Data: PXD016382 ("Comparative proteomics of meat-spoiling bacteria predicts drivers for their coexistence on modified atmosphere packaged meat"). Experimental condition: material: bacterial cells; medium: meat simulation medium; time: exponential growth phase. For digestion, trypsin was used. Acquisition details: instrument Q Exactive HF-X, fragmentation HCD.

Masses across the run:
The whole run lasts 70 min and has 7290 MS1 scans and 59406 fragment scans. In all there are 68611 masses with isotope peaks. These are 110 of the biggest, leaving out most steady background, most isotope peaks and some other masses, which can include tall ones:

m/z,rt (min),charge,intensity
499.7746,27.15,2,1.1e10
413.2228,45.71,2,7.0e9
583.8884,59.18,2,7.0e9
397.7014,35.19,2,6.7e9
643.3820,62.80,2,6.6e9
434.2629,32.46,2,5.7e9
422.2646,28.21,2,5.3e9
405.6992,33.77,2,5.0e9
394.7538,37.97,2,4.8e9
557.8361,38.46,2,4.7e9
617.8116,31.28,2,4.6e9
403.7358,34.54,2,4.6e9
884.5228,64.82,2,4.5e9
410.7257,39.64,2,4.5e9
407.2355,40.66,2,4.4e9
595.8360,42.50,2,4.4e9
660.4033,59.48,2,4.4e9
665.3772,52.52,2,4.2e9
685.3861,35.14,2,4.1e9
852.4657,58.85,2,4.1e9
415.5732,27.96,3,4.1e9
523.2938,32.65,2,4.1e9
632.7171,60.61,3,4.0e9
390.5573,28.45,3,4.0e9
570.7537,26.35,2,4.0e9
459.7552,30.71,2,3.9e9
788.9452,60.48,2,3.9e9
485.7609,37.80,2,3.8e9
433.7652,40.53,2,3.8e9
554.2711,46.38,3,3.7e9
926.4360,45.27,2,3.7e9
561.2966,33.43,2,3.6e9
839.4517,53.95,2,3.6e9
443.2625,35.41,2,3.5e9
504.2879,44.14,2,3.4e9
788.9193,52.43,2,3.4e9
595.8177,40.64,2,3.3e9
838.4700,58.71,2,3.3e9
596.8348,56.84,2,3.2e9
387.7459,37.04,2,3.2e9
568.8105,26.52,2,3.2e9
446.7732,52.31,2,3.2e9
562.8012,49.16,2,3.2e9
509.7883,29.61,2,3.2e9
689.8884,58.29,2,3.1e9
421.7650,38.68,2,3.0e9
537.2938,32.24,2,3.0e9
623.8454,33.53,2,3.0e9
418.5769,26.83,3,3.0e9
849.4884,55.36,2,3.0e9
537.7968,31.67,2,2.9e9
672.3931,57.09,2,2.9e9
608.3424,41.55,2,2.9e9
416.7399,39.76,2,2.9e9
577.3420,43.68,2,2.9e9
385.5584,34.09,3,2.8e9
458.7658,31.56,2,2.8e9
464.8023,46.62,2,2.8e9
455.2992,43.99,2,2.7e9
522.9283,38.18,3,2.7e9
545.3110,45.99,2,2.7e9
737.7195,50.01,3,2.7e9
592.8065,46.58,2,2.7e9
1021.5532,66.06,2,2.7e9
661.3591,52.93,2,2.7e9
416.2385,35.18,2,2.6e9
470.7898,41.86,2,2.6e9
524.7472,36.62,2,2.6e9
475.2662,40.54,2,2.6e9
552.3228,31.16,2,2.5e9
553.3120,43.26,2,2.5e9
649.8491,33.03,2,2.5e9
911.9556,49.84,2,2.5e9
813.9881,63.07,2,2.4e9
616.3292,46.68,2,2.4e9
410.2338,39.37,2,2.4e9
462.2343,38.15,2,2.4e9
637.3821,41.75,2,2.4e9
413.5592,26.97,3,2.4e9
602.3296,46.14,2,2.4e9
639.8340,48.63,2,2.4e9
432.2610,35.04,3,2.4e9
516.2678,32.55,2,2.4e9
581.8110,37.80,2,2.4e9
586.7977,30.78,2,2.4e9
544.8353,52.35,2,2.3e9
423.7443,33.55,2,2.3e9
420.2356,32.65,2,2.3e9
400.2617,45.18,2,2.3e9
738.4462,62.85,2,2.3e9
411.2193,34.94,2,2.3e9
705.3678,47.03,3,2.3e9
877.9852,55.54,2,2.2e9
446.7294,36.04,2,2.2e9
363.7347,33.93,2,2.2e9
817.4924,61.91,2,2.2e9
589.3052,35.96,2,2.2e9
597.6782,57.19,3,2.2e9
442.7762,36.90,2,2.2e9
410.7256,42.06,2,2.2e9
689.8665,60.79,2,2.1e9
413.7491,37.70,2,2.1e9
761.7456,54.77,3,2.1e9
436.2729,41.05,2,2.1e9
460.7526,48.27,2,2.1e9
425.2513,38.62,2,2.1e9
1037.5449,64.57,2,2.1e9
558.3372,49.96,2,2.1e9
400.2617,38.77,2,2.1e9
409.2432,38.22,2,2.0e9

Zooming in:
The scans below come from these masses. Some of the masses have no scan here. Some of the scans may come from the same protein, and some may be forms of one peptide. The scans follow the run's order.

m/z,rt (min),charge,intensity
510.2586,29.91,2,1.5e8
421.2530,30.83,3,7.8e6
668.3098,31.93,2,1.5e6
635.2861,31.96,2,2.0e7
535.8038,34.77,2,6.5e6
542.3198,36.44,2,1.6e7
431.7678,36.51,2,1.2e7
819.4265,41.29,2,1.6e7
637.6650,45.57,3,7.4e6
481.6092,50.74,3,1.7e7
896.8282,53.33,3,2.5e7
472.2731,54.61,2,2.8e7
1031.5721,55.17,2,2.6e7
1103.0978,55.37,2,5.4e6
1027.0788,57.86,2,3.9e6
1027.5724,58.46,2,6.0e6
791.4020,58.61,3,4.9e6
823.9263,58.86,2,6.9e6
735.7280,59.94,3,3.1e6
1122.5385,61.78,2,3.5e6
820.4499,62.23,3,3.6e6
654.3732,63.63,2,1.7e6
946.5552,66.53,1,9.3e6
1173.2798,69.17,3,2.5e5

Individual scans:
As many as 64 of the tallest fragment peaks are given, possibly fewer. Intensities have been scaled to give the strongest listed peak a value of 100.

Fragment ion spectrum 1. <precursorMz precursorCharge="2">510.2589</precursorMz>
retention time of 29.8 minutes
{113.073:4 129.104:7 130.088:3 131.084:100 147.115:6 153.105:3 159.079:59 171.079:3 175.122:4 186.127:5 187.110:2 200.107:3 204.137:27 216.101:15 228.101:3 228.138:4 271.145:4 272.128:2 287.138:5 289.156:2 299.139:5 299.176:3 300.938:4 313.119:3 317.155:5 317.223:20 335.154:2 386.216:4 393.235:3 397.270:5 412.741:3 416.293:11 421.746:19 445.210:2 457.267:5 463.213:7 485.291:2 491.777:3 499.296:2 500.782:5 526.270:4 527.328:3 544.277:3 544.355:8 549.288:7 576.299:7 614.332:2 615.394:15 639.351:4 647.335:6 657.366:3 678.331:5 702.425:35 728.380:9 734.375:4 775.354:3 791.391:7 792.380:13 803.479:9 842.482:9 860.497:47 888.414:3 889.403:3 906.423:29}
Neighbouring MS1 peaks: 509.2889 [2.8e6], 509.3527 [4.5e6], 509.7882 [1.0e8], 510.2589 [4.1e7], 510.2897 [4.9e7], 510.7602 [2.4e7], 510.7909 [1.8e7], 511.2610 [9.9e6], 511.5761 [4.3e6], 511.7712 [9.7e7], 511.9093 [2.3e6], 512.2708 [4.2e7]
Best candidate: GGINENM[Oxidation]IR 90%
Source protein: 50S RNA-binding protein (yqeI, A0A1D2LFP2)
Annotated peaks:
792.38: y6
728.38: y6-CH4SO
549.29: y4
678.33: y5
175.12: y1
228.14: b3
775.35: y6-NH3
485.29: y4-CH4SO
614.33: y5-CH4SO
Probably co-isolated: SAGTSAQVLGK [z=2] - y1 147.12, b2 159.08, y2 204.14, b3 216.10, y3 317.22, y4 416.29, y5 544.36, y6 615.39, y7 702.43, y8 803.48, y9 860.50

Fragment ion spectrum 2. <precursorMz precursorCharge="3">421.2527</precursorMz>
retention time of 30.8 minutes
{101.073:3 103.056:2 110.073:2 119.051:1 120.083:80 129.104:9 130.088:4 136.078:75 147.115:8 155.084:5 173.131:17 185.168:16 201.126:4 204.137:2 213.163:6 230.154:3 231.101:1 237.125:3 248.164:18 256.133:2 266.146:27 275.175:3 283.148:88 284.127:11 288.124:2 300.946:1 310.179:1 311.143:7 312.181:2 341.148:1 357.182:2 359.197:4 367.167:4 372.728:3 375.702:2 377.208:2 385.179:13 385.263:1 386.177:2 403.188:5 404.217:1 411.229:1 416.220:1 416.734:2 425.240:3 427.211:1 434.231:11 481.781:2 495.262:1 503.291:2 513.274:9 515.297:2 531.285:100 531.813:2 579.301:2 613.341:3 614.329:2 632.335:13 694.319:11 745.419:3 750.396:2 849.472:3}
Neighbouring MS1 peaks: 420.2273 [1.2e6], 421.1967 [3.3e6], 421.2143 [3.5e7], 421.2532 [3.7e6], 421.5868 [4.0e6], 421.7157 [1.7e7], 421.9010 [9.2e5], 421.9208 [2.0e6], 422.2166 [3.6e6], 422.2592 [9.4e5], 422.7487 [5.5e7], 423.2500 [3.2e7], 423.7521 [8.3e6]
Best candidate: TVVIVHHDLTK 90%
Source protein: Manganese ABC transporter ATP-binding protein (CNY62_04345, A0A1D2L3V3)
Annotated peaks:
248.16: y2
173.13: a2
129.10: y1-H2O
147.12: y1
201.13: b2
130.09: y1-NH3
230.15: y2-H2O
425.24: y7++
849.47: y7
613.34: y5
375.70: y6++
750.40: y6
481.78: y8++
110.07: imm H

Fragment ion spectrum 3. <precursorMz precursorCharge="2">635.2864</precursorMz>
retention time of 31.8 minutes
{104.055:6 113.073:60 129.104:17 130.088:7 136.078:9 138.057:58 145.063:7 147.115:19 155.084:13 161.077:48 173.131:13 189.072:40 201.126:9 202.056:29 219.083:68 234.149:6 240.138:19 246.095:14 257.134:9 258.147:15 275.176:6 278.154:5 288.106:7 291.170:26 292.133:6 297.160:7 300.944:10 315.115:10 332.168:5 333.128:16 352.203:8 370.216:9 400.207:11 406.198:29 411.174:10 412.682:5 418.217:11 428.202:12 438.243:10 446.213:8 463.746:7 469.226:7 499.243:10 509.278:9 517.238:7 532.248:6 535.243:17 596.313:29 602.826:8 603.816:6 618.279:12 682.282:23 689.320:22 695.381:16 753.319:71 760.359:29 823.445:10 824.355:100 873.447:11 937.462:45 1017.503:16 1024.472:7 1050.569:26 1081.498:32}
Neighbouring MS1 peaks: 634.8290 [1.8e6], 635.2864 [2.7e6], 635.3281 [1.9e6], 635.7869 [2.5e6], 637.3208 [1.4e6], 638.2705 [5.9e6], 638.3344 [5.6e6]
Best candidate: unknown

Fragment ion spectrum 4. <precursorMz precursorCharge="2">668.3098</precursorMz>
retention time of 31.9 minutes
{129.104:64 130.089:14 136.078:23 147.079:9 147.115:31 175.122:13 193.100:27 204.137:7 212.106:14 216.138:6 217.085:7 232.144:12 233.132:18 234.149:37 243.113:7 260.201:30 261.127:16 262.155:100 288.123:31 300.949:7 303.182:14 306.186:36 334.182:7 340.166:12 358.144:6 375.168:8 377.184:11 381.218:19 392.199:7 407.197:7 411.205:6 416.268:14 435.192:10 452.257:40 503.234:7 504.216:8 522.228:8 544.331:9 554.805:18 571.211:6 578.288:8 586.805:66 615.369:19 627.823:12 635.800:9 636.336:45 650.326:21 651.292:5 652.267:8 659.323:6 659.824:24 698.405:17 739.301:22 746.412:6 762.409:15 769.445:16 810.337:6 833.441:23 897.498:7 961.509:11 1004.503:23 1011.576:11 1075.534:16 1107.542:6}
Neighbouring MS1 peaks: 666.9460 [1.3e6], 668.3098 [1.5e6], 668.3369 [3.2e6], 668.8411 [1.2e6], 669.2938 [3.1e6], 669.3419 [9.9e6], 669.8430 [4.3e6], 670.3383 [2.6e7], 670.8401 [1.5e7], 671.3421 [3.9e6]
Best candidate: no peptide assigned

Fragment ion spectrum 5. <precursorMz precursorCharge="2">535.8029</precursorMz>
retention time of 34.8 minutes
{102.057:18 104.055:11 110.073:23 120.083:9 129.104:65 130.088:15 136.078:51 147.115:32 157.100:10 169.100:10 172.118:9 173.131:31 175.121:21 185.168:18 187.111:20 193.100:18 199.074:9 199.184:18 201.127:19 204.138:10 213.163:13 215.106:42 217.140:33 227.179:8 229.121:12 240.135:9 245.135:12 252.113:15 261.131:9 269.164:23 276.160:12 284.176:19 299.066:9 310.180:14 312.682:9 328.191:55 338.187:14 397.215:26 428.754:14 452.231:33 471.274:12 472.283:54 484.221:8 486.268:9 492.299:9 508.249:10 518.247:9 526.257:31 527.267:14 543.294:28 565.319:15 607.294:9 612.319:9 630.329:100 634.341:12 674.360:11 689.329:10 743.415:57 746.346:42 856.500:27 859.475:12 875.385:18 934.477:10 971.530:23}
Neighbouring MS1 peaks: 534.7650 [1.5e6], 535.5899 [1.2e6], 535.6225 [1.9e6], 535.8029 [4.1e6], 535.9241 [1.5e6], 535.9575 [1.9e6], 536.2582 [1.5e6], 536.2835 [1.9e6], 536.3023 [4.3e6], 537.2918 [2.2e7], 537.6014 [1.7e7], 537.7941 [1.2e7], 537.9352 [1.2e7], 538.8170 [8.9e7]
Best candidate: VDLLSTSAHK 99%
Source protein: cysteine desulfurase (CNY62_09945, A0A1D2JWW4)
Annotated peaks:
630.33: y6
129.10: y1-H2O
743.42: y7
328.19: b3
215.11: b2
147.12: y1
543.29: y5
856.50: y8
110.07: imm H
971.53: y9
187.11: a2
284.18: y2
130.09: y1-NH3
338.19: y3-NH3
310.18: b3-H2O
428.75: y8++
486.27: y9++
612.32: y6-H2O

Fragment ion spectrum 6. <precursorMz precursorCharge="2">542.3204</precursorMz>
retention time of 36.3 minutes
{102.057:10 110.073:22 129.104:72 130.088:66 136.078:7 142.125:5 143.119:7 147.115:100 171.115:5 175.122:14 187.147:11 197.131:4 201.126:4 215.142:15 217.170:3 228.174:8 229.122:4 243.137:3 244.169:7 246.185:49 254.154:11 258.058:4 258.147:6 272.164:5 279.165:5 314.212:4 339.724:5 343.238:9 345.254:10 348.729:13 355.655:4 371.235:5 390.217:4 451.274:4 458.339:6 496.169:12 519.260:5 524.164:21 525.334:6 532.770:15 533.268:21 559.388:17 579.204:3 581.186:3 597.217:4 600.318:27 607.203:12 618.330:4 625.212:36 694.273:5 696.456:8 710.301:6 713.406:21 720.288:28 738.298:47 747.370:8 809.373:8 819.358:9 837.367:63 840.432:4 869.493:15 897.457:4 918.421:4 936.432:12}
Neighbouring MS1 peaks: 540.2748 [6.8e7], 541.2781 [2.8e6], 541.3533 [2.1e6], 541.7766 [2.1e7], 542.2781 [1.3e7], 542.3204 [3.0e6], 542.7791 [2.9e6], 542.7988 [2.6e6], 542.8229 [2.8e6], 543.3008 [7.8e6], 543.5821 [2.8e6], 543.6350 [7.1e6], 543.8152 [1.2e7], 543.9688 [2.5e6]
Best candidate: LTGVLGPNGAGK 90%
Source protein: Manganese ABC transporter ATP-binding protein (CNY62_04345, A0A1D2L3V3)
Annotated peaks:
147.12: y1
129.10: y1-H2O
130.09: y1-NH3
600.32: y7
713.41: y8
869.49: y10
215.14: b2
187.15: a2
254.15: b3-H2O
343.24: a4
244.17: a3
258.15: y3-NH3
272.16: b3
371.24: b4
197.13: b2-H2O

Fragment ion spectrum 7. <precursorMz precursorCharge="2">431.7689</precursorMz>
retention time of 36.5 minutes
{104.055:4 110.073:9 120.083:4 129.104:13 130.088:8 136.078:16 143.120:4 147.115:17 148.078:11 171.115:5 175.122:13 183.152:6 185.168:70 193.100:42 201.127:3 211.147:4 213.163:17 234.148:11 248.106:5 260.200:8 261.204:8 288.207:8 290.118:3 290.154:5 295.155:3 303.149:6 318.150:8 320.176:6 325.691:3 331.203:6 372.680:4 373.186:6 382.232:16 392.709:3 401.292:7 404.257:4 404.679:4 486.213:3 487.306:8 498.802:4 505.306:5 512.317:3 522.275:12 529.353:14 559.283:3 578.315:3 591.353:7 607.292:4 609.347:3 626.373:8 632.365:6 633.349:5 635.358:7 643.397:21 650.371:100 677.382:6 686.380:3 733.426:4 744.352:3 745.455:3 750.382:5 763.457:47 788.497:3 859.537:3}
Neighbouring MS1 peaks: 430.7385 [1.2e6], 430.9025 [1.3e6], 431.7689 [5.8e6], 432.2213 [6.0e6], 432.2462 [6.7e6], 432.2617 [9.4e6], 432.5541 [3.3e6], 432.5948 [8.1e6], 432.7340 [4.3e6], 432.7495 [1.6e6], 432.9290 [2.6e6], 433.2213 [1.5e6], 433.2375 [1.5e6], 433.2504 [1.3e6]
Best candidate: VLYRPSK 99%
Source protein: 50S RNA-binding protein (yqeI, A0A1D2LFP2)
Annotated peaks:
650.37: y5
185.17: a2
763.46: y6
213.16: b2
147.12: y1
136.08: imm Y
382.23: y6++
129.10: y1-H2O
234.15: y2
130.09: y1-NH3
487.31: y4
320.18: internal-YR
632.37: y5-H2O
331.20: y3
633.35: y5-NH3
325.69: y5++

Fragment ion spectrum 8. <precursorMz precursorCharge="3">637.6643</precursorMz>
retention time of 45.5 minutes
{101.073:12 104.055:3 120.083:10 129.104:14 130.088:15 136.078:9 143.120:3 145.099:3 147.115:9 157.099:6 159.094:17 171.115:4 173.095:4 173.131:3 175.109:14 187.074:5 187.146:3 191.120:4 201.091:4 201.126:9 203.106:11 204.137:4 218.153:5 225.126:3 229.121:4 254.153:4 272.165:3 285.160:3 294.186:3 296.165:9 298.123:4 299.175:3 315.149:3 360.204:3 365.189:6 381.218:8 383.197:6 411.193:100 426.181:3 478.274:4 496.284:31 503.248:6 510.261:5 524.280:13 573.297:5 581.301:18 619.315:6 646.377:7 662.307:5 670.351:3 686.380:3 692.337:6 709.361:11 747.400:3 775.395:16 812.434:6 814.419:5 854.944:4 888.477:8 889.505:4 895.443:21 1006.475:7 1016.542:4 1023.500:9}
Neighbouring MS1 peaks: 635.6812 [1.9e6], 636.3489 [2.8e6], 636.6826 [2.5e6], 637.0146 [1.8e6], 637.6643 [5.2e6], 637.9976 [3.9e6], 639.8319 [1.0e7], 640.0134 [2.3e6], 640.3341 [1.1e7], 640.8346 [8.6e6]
Best candidate: TTTDKDLIQWQAEYAK 99%
Source protein: DNA replication and repair protein RecF (recF, A0A1D2LGQ6)
Annotated peaks:
895.44: y7
581.30: y5
159.09: imm W
775.40: b7
130.09: y1-NH3
129.10: y1-H2O
175.11: a2
101.07: imm Q
709.36: y6
203.11: b2
136.08: imm Y
147.12: y1
1023.50: y8
201.13: y2-NH3
381.22: y3
888.48: b8
1006.48: y8-NH3
692.34: y6-NH3
503.25: y8-H2O++
218.15: y2
662.31: b6
510.26: y4
1016.54: b9
854.94: y14++
747.40: a7

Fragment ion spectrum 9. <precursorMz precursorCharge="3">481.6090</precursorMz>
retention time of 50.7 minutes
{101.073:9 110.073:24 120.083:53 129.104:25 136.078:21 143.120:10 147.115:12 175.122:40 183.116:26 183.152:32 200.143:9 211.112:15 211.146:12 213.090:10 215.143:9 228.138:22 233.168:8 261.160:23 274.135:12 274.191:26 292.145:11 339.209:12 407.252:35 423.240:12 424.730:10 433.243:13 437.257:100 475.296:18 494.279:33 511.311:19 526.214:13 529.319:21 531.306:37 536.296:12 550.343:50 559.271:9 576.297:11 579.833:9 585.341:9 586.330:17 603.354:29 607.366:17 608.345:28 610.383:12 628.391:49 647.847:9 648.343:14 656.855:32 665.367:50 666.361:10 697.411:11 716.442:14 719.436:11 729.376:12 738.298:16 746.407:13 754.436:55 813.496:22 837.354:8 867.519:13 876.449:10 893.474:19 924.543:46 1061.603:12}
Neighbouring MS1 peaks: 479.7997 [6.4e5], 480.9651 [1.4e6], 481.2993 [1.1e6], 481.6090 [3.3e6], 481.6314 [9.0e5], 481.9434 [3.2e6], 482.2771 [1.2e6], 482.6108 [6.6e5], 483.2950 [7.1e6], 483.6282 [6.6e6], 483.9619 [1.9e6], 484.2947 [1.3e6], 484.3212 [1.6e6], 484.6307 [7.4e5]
Best candidate: LNGPHGIGFLYVR 99%
Source protein: cysteine desulfurase (CNY62_09945, A0A1D2JWW4)
Annotated peaks:
437.26: y3
754.44: y6
120.08: imm F
665.37: y12++
550.34: y4
924.54: y8
175.12: y1
531.31: y9++
656.86: y12-NH3++
608.35: y11++
274.19: y2
110.07: imm H
228.14: b2
136.08: imm Y
893.47: b9
211.11: b2-NH3
746.41: b8
867.52: y7
729.38: b8-NH3
1061.60: y9
697.41: y5
576.30: b6
292.15: internal-GPH
876.45: b9-NH3
579.83: y10++
559.27: b6-NH3
200.14: a2
Probably co-isolated: KWLTVPLQTLNK [z=3] - y1 147.12, y2 261.16, y4 475.30, b4 529.32, y5 603.35, b5 628.39, y6 716.44, y7 813.50

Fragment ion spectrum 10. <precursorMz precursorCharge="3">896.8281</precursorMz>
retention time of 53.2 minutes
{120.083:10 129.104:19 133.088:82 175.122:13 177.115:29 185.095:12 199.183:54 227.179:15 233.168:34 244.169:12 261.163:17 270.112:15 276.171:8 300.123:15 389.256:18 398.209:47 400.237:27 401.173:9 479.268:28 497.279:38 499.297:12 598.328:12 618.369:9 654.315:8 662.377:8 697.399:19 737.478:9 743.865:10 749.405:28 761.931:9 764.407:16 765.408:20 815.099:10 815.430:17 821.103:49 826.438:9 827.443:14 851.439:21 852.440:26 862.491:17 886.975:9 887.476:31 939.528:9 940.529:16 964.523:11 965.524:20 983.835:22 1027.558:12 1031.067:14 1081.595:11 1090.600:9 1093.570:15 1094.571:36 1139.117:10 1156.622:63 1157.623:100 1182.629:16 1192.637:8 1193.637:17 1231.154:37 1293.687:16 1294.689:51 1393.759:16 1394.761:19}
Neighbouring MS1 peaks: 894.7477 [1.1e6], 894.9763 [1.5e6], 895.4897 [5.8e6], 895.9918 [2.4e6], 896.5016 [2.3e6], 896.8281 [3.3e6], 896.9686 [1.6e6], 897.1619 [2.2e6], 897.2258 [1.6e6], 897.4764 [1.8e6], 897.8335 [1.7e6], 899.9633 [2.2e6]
Best candidate: LIPSDTGTITLNNEKDIISYVPQR at M+1 90%
Source protein: Manganese ABC transporter ATP-binding protein (CNY62_04345, A0A1D2L3V3)
Annotated peaks:
199.18: a2
821.10: y22+++
1231.15: y22++
887.48: y15-NH3++ M+1
749.41: y6
400.24: y3
862.49: y7
1182.63: y21++
227.18: b2
1031.07: y18++
175.12: y1
1081.60: y19++
1139.12: y20++
1090.60: y9
886.98: y15-NH3++
662.38: y5

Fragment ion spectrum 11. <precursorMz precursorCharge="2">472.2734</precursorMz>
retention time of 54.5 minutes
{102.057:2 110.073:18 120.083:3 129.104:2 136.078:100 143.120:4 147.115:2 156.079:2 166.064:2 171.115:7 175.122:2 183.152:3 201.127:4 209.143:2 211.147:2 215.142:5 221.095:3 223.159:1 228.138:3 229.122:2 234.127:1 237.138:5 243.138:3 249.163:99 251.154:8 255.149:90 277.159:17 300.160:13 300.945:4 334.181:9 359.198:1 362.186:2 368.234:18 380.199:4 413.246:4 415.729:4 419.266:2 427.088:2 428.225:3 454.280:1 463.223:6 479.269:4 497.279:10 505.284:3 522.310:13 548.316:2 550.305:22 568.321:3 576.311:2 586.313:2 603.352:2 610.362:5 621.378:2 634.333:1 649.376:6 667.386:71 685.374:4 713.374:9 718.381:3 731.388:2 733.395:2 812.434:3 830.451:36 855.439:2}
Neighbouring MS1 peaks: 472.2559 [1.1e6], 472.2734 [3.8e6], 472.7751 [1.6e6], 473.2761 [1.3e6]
Best candidate: IYGIEIHV 99%
Source protein: Manganese ABC transporter ATP-binding protein (CNY62_04345, A0A1D2L3V3)
Annotated peaks:
136.08: imm Y
249.16: a2
255.15: y2
667.39: y6
830.45: y7
368.23: y3
110.07: imm H
277.16: b2
300.16: internal-GIE
497.28: y4
334.18: b3
251.15: internal-IH
171.12: internal-GI
649.38: y6-H2O
463.22: internal-YGIE
237.14: y2-H2O
215.14: internal-IE-CO
610.36: y5
143.12: internal-GI-CO
415.73: y7++
380.20: internal-EIH
479.27: y4-H2O
413.25: internal-GIEI
221.10: internal-YG
812.43: y7-H2O
243.14: internal-IE
576.31: b5
548.32: a5
362.19: internal-EIH-H2O
102.06: imm E
223.16: internal-IH-CO

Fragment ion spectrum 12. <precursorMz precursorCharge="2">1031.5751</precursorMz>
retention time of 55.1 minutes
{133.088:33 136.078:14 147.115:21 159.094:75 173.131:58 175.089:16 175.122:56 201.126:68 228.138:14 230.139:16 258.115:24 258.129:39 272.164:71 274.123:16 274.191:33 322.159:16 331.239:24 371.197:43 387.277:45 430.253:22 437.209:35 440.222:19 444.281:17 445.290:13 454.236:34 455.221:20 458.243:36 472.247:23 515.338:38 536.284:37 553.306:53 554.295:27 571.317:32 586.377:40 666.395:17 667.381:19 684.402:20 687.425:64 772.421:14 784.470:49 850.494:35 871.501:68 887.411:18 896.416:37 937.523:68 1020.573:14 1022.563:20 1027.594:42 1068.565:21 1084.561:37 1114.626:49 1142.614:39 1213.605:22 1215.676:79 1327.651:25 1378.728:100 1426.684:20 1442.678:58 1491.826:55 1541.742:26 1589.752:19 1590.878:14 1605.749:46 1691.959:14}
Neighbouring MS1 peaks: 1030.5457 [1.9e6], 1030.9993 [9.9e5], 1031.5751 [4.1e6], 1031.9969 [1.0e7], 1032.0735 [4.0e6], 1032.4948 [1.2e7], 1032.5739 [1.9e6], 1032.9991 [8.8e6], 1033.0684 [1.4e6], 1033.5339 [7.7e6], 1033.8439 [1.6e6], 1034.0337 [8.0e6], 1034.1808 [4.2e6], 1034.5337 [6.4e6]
Best candidate: QEITVLYTSGVSPENIAIK 99%
Source protein: Uncharacterized protein (BTBSAS_100086, A0A1D2LGU7)
Annotated peaks:
1215.68: y12
871.50: y8
1491.83: y14
553.31: b5-H2O
784.47: y7
1114.63: y11
371.20: b3
1027.59: y10
454.24: b4-H2O
571.32: b5
554.30: b5-NH3
331.24: y3
258.12: b2
472.25: b4
147.12: y1
684.40: b6
1022.56: parent-H2O++
455.22: b4-NH3
667.38: b6-NH3
666.40: b6-H2O
136.08: imm Y
1691.96: y16
Probably co-isolated: TVAWYDNEM[Oxidation]SYTAQLVR [z=2] - y1 175.12, b2 201.13, b3 272.16, y2 274.19, y3 387.28, b4 458.24, y4 515.34, y5 586.38, y6 687.43, y7 850.49, y8 937.52, y9 1084.56, y10 1213.61, y11 1327.65, y12 1442.68, y13 1605.75

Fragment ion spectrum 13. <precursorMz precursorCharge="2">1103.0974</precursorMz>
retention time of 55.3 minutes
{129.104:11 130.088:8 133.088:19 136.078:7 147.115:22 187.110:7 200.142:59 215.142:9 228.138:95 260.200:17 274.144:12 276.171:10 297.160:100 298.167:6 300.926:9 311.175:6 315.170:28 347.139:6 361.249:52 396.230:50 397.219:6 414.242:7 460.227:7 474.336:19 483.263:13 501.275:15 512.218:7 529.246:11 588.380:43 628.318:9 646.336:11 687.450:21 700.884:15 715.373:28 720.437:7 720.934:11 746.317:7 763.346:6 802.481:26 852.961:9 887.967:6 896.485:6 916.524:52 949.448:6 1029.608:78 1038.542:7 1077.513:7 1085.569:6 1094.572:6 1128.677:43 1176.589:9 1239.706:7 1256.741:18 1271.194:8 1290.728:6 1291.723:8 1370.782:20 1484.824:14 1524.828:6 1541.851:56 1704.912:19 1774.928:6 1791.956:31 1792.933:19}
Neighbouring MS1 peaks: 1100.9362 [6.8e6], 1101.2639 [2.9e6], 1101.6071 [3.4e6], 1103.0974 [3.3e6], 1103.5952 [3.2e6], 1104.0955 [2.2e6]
Best candidate: NLSVSYGNNQVLNDVNLTIK 99%
Source protein: Manganese ABC transporter ATP-binding protein (CNY62_04345, A0A1D2L3V3)
Annotated peaks:
297.16: b3-H2O
228.14: b2
1029.61: y9
200.14: a2
1541.85: y14
916.52: y8
361.25: y3
396.23: b4-H2O
1128.68: y10
588.38: y5
1791.96: y16
315.17: b3
802.48: y7
147.12: y1
687.45: y6
1370.78: y12
474.34: y4
1704.91: y15
1256.74: y11
260.20: y2
501.28: b5
1484.82: y13
483.26: b5-H2O
274.14: internal-SVS
646.34: b6-H2O
129.10: y1-H2O
215.14: internal-LT
1176.59: b11
852.96: y15++
130.09: y1-NH3
1077.51: b10
136.08: imm Y
187.11: internal-SV
1239.71: y11-NH3
414.24: b4
1524.83: y14-NH3
1774.93: y16-NH3
949.45: b9
896.49: y16++
1094.57: parent-NH3++
887.97: y16-NH3++

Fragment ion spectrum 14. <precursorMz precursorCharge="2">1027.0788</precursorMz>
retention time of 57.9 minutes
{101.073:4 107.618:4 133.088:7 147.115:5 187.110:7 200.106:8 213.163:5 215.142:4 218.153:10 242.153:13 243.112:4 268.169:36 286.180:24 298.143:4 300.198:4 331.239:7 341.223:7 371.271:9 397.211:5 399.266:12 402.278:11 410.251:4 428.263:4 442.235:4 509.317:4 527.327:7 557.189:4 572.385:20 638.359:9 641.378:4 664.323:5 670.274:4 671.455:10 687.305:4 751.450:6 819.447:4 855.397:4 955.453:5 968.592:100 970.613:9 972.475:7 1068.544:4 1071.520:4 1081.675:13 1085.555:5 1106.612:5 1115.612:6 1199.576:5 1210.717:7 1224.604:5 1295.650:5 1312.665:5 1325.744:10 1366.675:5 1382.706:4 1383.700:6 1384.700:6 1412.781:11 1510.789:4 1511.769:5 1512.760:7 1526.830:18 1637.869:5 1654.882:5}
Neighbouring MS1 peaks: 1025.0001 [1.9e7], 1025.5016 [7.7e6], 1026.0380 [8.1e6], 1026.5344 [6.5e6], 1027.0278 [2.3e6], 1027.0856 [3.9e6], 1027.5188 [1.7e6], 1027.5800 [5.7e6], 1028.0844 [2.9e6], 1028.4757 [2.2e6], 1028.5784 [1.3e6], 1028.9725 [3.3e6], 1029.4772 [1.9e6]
Best candidate: VSVLQNSDEIPAEVGLAIAK 99%
Source protein: 50S RNA-binding protein (yqeI, A0A1D2LFP2)
Annotated peaks:
968.59: y10
268.17: b3-H2O
286.18: b3
572.39: y6
1526.83: y15
242.15: internal-LQ
1081.68: y11
399.27: b4
402.28: y4
1412.78: y14
1325.74: y13
671.46: y7
218.15: y2
371.27: a4
1210.72: y12
527.33: b5
187.11: b2
331.24: y3
341.22: internal-VLQ
972.48: b9
1384.70: b13 M+2
1383.70: b13 M+1
397.21: internal-PAEV
1085.56: b10
1654.88: y16
1637.87: y16-NH3
213.16: internal-VL
955.45: b9-NH3
147.12: y1
300.20: internal-SVL
1068.54: b10-NH3
243.11: internal-QN
298.14: internal-PAE
509.32: b5-H2O
101.07: imm Q
1382.71: b13

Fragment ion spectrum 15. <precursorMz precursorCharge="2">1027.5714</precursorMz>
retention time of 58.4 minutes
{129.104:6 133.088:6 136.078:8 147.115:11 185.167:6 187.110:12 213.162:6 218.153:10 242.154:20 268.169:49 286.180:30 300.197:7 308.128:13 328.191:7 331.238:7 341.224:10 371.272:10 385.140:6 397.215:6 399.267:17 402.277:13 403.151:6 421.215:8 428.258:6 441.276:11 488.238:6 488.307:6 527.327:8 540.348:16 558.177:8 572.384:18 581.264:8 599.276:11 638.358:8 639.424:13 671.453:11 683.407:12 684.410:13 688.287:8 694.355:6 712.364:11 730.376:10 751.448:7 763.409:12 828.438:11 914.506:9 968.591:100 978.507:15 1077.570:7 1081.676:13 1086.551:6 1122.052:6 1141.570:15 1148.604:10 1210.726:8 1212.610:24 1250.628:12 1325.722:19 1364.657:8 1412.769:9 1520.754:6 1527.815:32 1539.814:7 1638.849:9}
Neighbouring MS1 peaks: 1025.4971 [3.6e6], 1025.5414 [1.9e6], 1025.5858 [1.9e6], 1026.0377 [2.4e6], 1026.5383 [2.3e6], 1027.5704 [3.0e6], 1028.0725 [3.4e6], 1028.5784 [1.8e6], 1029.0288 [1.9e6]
Compared with scan 14, the neutral mass is about 0.99 Da heavier. The peaks in common include scan 14's y3, y4, y6, y7, y10, y11, y12 and y14. Shifted by that mass: that scan's b10 to 1086.55, y15 to 1527.82.
Best candidate: VSVLQN[Deamidated]SDEIPAEVGLAIAK 98%
Source protein: 50S RNA-binding protein (yqeI, A0A1D2LFP2)
Annotated peaks:
968.59: y10
268.17: b3-H2O
1527.82: y15
286.18: b3
242.15: internal-LQ
572.38: y6
399.27: b4
1081.68: y11
402.28: y4
187.11: b2
828.44: y16++
712.36: b7-NH3
671.45: y7
147.12: y1
218.15: y2
371.27: a4
341.22: internal-VLQ
1638.85: y16-NH3
1412.77: y14
1210.73: y12
527.33: b5
331.24: y3
300.20: internal-SVL
397.22: internal-PAEV
213.16: internal-VL
1086.55: b10
129.10: y1-H2O
428.26: internal-SVLQ
185.17: internal-VL-CO

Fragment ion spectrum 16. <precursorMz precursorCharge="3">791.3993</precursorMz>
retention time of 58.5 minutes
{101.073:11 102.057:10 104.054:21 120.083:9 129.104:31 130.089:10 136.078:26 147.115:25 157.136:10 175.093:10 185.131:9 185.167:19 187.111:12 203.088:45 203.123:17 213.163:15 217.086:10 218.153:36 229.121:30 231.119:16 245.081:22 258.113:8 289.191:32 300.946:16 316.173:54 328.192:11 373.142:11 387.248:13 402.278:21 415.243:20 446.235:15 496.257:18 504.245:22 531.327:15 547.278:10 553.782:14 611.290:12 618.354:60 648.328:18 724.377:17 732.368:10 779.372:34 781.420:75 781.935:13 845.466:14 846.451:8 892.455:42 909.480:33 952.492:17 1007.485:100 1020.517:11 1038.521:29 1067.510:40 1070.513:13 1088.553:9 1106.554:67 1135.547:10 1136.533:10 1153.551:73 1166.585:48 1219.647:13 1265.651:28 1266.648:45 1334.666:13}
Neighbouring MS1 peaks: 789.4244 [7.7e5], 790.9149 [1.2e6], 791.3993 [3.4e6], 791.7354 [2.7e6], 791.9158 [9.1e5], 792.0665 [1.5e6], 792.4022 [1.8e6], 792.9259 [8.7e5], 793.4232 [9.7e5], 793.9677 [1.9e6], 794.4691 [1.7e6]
Best candidate: KTTDTTMLDVLDEQYSELAAK 99%
Source protein: DNA replication and repair protein RecF (recF, A0A1D2LGQ6)
Annotated peaks:
1007.49: b9
781.42: y7
1153.55: y10
1106.55: b10
618.35: y6
1266.65: y11
892.46: b8
218.15: y2
779.37: b7
909.48: y8
289.19: y3
129.10: y1-H2O
229.12: internal-LD
1038.52: y9
136.08: imm Y
147.12: y1
245.08: internal-DE
504.25: b9++
104.05: imm M
402.28: y4
185.17: internal-VL-CO
648.33: b6
213.16: internal-VL
446.24: y8-H2O++
553.78: b10++
1219.65: b11
1334.67: b12
373.14: internal-DEQ
101.07: imm Q
328.19: internal-LDV
1020.52: y9-H2O
1135.55: y10-H2O
157.14: internal-LA-CO
102.06: imm E
130.09: y1-NH3
217.09: internal-TD
1136.53: y10-NH3
547.28: b5
1088.55: b10-H2O
185.13: internal-LA
258.11: internal-EQ

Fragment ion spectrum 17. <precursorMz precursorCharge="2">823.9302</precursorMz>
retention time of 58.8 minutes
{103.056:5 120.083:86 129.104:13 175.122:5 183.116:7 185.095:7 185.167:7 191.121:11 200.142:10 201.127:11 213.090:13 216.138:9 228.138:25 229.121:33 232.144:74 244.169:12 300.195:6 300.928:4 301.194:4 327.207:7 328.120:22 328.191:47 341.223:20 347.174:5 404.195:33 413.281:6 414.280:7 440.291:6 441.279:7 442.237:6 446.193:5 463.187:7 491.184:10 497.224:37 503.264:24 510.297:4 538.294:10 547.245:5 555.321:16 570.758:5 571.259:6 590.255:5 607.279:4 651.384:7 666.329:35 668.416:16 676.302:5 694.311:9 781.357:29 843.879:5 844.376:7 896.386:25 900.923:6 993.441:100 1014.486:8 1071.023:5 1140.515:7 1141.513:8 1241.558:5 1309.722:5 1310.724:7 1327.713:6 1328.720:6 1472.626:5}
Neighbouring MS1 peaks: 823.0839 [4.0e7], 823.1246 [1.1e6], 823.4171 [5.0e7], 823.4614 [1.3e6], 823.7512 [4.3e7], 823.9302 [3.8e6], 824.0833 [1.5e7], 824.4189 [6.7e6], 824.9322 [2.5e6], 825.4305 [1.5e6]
Best candidate: unidentified

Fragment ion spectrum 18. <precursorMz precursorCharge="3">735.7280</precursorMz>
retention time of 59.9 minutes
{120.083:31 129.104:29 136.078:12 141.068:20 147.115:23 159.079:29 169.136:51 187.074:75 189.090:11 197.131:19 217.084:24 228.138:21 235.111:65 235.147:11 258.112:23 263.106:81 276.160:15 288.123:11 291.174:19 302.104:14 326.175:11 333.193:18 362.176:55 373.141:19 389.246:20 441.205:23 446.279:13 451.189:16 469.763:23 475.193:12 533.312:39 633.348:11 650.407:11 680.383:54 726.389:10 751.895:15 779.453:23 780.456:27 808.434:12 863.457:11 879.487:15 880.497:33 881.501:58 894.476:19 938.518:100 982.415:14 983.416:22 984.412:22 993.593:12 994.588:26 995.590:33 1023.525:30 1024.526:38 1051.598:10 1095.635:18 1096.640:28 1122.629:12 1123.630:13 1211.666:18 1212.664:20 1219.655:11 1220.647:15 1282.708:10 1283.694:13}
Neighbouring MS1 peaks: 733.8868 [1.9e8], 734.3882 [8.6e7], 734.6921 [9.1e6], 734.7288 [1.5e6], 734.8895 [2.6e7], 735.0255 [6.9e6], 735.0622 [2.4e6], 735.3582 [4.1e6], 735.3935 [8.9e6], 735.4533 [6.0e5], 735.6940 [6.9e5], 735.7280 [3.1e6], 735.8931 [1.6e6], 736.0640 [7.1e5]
Best candidate: DFVVQLSEYAIPIHSEISR at M+2 70%; alternatively DFVVQ[Deamidated]LSEYAIPIHSEISR at M+1 5%
A deamidated peptide is hard to tell from a heavier isotope of the unmodified one.
Source protein: DNA replication and repair protein RecF (recF, A0A1D2LGQ6), if the peptide is right
Annotated peaks (first sequence):
938.52: y8
263.11: b2
235.11: a2
362.18: b3
120.08: imm F
469.76: y8++
451.19: internal-SEYA
136.08: imm Y
863.46: y15-NH3++
1051.60: y9

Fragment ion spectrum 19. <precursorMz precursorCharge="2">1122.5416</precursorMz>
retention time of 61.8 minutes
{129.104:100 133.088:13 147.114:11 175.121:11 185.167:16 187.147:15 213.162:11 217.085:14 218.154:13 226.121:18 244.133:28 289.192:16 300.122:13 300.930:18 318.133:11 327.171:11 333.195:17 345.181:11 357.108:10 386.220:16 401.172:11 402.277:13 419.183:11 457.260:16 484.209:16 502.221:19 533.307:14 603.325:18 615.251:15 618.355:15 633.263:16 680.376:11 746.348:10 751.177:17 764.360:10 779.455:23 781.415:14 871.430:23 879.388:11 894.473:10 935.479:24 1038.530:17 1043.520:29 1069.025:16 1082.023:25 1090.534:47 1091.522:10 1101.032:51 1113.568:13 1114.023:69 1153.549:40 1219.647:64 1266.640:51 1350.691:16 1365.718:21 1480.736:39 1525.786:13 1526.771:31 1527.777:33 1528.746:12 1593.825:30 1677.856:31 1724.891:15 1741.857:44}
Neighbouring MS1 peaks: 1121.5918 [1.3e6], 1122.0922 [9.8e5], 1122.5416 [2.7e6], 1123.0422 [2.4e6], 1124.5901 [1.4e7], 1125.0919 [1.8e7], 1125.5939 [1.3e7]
Against scan 16, the neutral mass is about 128.11 Da lighter. The peaks in common include that scan's y2, y3, y4, y6, y7, y9, y10 and y11. Moved by the same mass: that scan's b8 to 764.36 (b7 here), b9 to 879.39 (b8 here).
Best candidate: TTDTTMLDVLDEQYSELAAK 90%
Source protein: DNA replication and repair protein RecF (recF, A0A1D2LGQ6)
Annotated peaks:
129.10: y1-H2O
1114.02: parent-NH3++
1266.64: y11
1153.55: y10
1480.74: y13
1593.83: y14
1365.72: y12
502.22: b5-H2O
1038.53: y9
289.19: y3
633.26: b6-H2O
618.36: y6
781.42: y7
300.12: b3-H2O
218.15: y2
402.28: y4
419.18: b4
147.11: y1
879.39: b8
401.17: b4-H2O
318.13: b3
746.35: b7-H2O
764.36: b7

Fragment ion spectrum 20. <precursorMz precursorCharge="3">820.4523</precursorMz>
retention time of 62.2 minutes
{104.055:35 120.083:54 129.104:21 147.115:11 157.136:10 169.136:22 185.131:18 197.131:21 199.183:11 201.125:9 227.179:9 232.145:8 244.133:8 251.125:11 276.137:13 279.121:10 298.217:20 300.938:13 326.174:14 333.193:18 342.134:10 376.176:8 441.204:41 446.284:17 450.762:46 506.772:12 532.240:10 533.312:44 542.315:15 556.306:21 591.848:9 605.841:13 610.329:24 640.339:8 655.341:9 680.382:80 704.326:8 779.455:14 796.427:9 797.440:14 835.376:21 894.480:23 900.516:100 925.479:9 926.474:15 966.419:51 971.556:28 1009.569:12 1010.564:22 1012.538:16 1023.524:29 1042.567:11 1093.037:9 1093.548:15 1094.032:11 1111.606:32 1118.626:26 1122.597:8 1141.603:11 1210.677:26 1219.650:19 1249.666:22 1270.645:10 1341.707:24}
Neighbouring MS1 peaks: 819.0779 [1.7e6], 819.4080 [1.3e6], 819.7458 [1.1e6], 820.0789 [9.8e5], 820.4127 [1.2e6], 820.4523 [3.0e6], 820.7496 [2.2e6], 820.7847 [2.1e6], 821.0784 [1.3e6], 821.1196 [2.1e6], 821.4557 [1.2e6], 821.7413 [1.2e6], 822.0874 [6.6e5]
Best candidate: LSNYIGHLNVVMFAPEDLSLVK 90%
Source protein: DNA replication and repair protein RecF (recF, A0A1D2LGQ6)
Annotated peaks:
900.52: y8
120.08: imm F
450.76: y8++
104.06: imm M
1111.61: b10
971.56: y9
1118.63: y10
1210.68: b11
1341.71: b12
1249.67: y11
556.31: b10++
129.10: y1-H2O
1012.54: b9
605.84: b11++
506.77: b9++
147.12: y1
342.13: internal-PED
201.13: b2
655.34: internal-PEDLSL

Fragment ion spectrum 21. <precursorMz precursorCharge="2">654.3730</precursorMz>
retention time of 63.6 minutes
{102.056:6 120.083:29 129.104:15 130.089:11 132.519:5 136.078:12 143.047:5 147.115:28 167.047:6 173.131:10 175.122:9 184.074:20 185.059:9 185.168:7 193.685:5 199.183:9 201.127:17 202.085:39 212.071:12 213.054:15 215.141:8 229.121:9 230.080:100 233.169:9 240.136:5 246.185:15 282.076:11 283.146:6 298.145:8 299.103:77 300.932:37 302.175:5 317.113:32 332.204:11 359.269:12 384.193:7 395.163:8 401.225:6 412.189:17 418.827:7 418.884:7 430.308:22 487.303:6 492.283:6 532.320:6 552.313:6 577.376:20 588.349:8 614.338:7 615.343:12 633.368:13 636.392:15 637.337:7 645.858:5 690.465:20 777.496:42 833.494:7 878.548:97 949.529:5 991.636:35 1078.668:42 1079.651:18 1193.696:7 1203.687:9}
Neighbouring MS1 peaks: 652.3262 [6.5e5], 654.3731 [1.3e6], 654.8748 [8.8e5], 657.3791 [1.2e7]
Best candidate: NDSLTSLFALVK 99%
Source protein: HTH araC/xylS-type domain-containing protein (CNY62_05685, A0A1D2LGH7)
Annotated peaks:
230.08: b2
878.55: y8
299.10: b3-H2O
1078.67: y10
777.50: y7
202.09: a2
991.64: y9
317.11: b3
120.08: imm F
147.12: y1
430.31: y4
690.47: y6
577.38: y5
412.19: b4-H2O
201.13: internal-SL
129.10: y1-H2O
213.05: b2-NH3
246.19: y2
359.27: y3
212.07: b2-H2O
332.20: internal-LFA
130.09: y1-NH3
173.13: internal-SL-CO
588.35: y11-H2O++
215.14: internal-LT
1193.70: y11
302.18: internal-SLT
645.86: parent-NH3++

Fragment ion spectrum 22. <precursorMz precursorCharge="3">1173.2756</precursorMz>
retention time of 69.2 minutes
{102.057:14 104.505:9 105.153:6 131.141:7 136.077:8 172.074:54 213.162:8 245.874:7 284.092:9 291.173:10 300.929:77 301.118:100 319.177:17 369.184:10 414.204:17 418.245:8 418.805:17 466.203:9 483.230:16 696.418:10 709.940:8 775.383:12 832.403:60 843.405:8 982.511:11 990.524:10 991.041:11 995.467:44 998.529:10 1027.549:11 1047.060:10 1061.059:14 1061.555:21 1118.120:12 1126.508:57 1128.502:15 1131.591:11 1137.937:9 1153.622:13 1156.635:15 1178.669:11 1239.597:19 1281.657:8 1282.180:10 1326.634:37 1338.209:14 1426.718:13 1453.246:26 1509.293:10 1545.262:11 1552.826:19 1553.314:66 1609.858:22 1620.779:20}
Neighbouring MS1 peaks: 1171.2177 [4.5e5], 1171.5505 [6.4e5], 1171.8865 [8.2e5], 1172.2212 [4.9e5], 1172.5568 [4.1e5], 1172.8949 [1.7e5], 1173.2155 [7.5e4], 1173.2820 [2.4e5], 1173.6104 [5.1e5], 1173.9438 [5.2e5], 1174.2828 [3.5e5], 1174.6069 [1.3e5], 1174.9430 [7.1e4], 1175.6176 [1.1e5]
Best candidate: NGEISLNDLQEALRPDTILVSIMYGNNEVGSR 99%
Source protein: cysteine desulfurase (CNY62_09945, A0A1D2JWW4)
Annotated peaks:
301.12: b3
1553.31: y28++ M+1
832.40: y8
1126.51: y10
172.07: b2
995.47: y9
1326.63: y12
1061.56: y19++ M+1
1552.83: y28++
1239.60: y11
414.20: b4
319.18: y3
483.23: b5-H2O
102.06: imm E
1061.06: y19++
1338.21: y24++
775.38: y7
1131.59: b21-NH3++
1047.06: b19++
1509.29: y27++
990.52: b18++
284.09: b3-NH3
136.08: imm Y
843.41: b8
1281.66: y23++
418.25: y4
213.16: internal-LV

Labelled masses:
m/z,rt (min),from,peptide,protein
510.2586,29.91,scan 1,GGINENM[Oxidation]IR,yqeI
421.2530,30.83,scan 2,TVVIVHHDLTK,Manganese ABC transporter ATP-binding protein (A0A1D2L3V3)
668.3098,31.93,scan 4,unknown,-
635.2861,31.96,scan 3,unknown,-
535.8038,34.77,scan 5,VDLLSTSAHK,cysteine desulfurase (A0A1D2JWW4)
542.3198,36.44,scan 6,LTGVLGPNGAGK,Manganese ABC transporter ATP-binding protein (A0A1D2L3V3)
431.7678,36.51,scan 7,VLYRPSK,yqeI
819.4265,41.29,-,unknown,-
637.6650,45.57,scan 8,TTTDKDLIQWQAEYAK,recF
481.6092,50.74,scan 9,LNGPHGIGFLYVR,cysteine desulfurase (A0A1D2JWW4)
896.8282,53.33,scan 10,LIPSDTGTITLNNEKDIISYVPQR at M+1,Manganese ABC transporter ATP-binding protein (A0A1D2L3V3)
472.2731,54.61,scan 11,IYGIEIHV,Manganese ABC transporter ATP-binding protein (A0A1D2L3V3)
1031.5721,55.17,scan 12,QEITVLYTSGVSPENIAIK,Uncharacterized protein (A0A1D2LGU7)
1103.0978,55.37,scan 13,NLSVSYGNNQVLNDVNLTIK,Manganese ABC transporter ATP-binding protein (A0A1D2L3V3)
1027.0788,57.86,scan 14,VSVLQNSDEIPAEVGLAIAK,yqeI
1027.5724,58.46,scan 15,VSVLQN[Deamidated]SDEIPAEVGLAIAK,yqeI
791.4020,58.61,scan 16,KTTDTTMLDVLDEQYSELAAK,recF
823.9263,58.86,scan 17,unknown,-
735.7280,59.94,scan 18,DFVVQLSEYAIPIHSEISR at M+2 (uncertain),"recF, if the peptide is right"
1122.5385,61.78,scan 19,TTDTTMLDVLDEQYSELAAK,recF
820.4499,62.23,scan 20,LSNYIGHLNVVMFAPEDLSLVK,recF
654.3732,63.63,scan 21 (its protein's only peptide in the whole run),NDSLTSLFALVK,HTH araC/xylS-type domain-containing protein (A0A1D2LGH7) (rests on one peptide)
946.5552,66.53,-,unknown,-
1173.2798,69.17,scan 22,NGEISLNDLQEALRPDTILVSIMYGNNEVGSR,cysteine desulfurase (A0A1D2JWW4)

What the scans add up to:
- Scans 1, 7, 14 and 15: 3 peptides of 50S RNA-binding protein (yqeI, A0A1D2LFP2). These scans cover residues 26-34, 48-67 and 82-88 of its 97 residues.
- Scans 2, 6, 10, 11 and 13: 5 peptides of Manganese ABC transporter ATP-binding protein (CNY62_04345, A0A1D2L3V3). These scans cover residues 5-24, 28-39, 49-72, 180-190 and 223-230 of its 230 residues.
- Scans 5, 9 and 22: 3 peptides of cysteine desulfurase (CNY62_09945, A0A1D2JWW4). These scans cover residues 125-156 and 193-215 of its 380 residues.
- Scans 8, 16, 19 and 20: 4 peptides of DNA replication and repair protein RecF (recF, A0A1D2LGQ6). These scans cover residues 54-69, 104-125 and 171-191 of its 383 residues. Scan 18 may belong here too.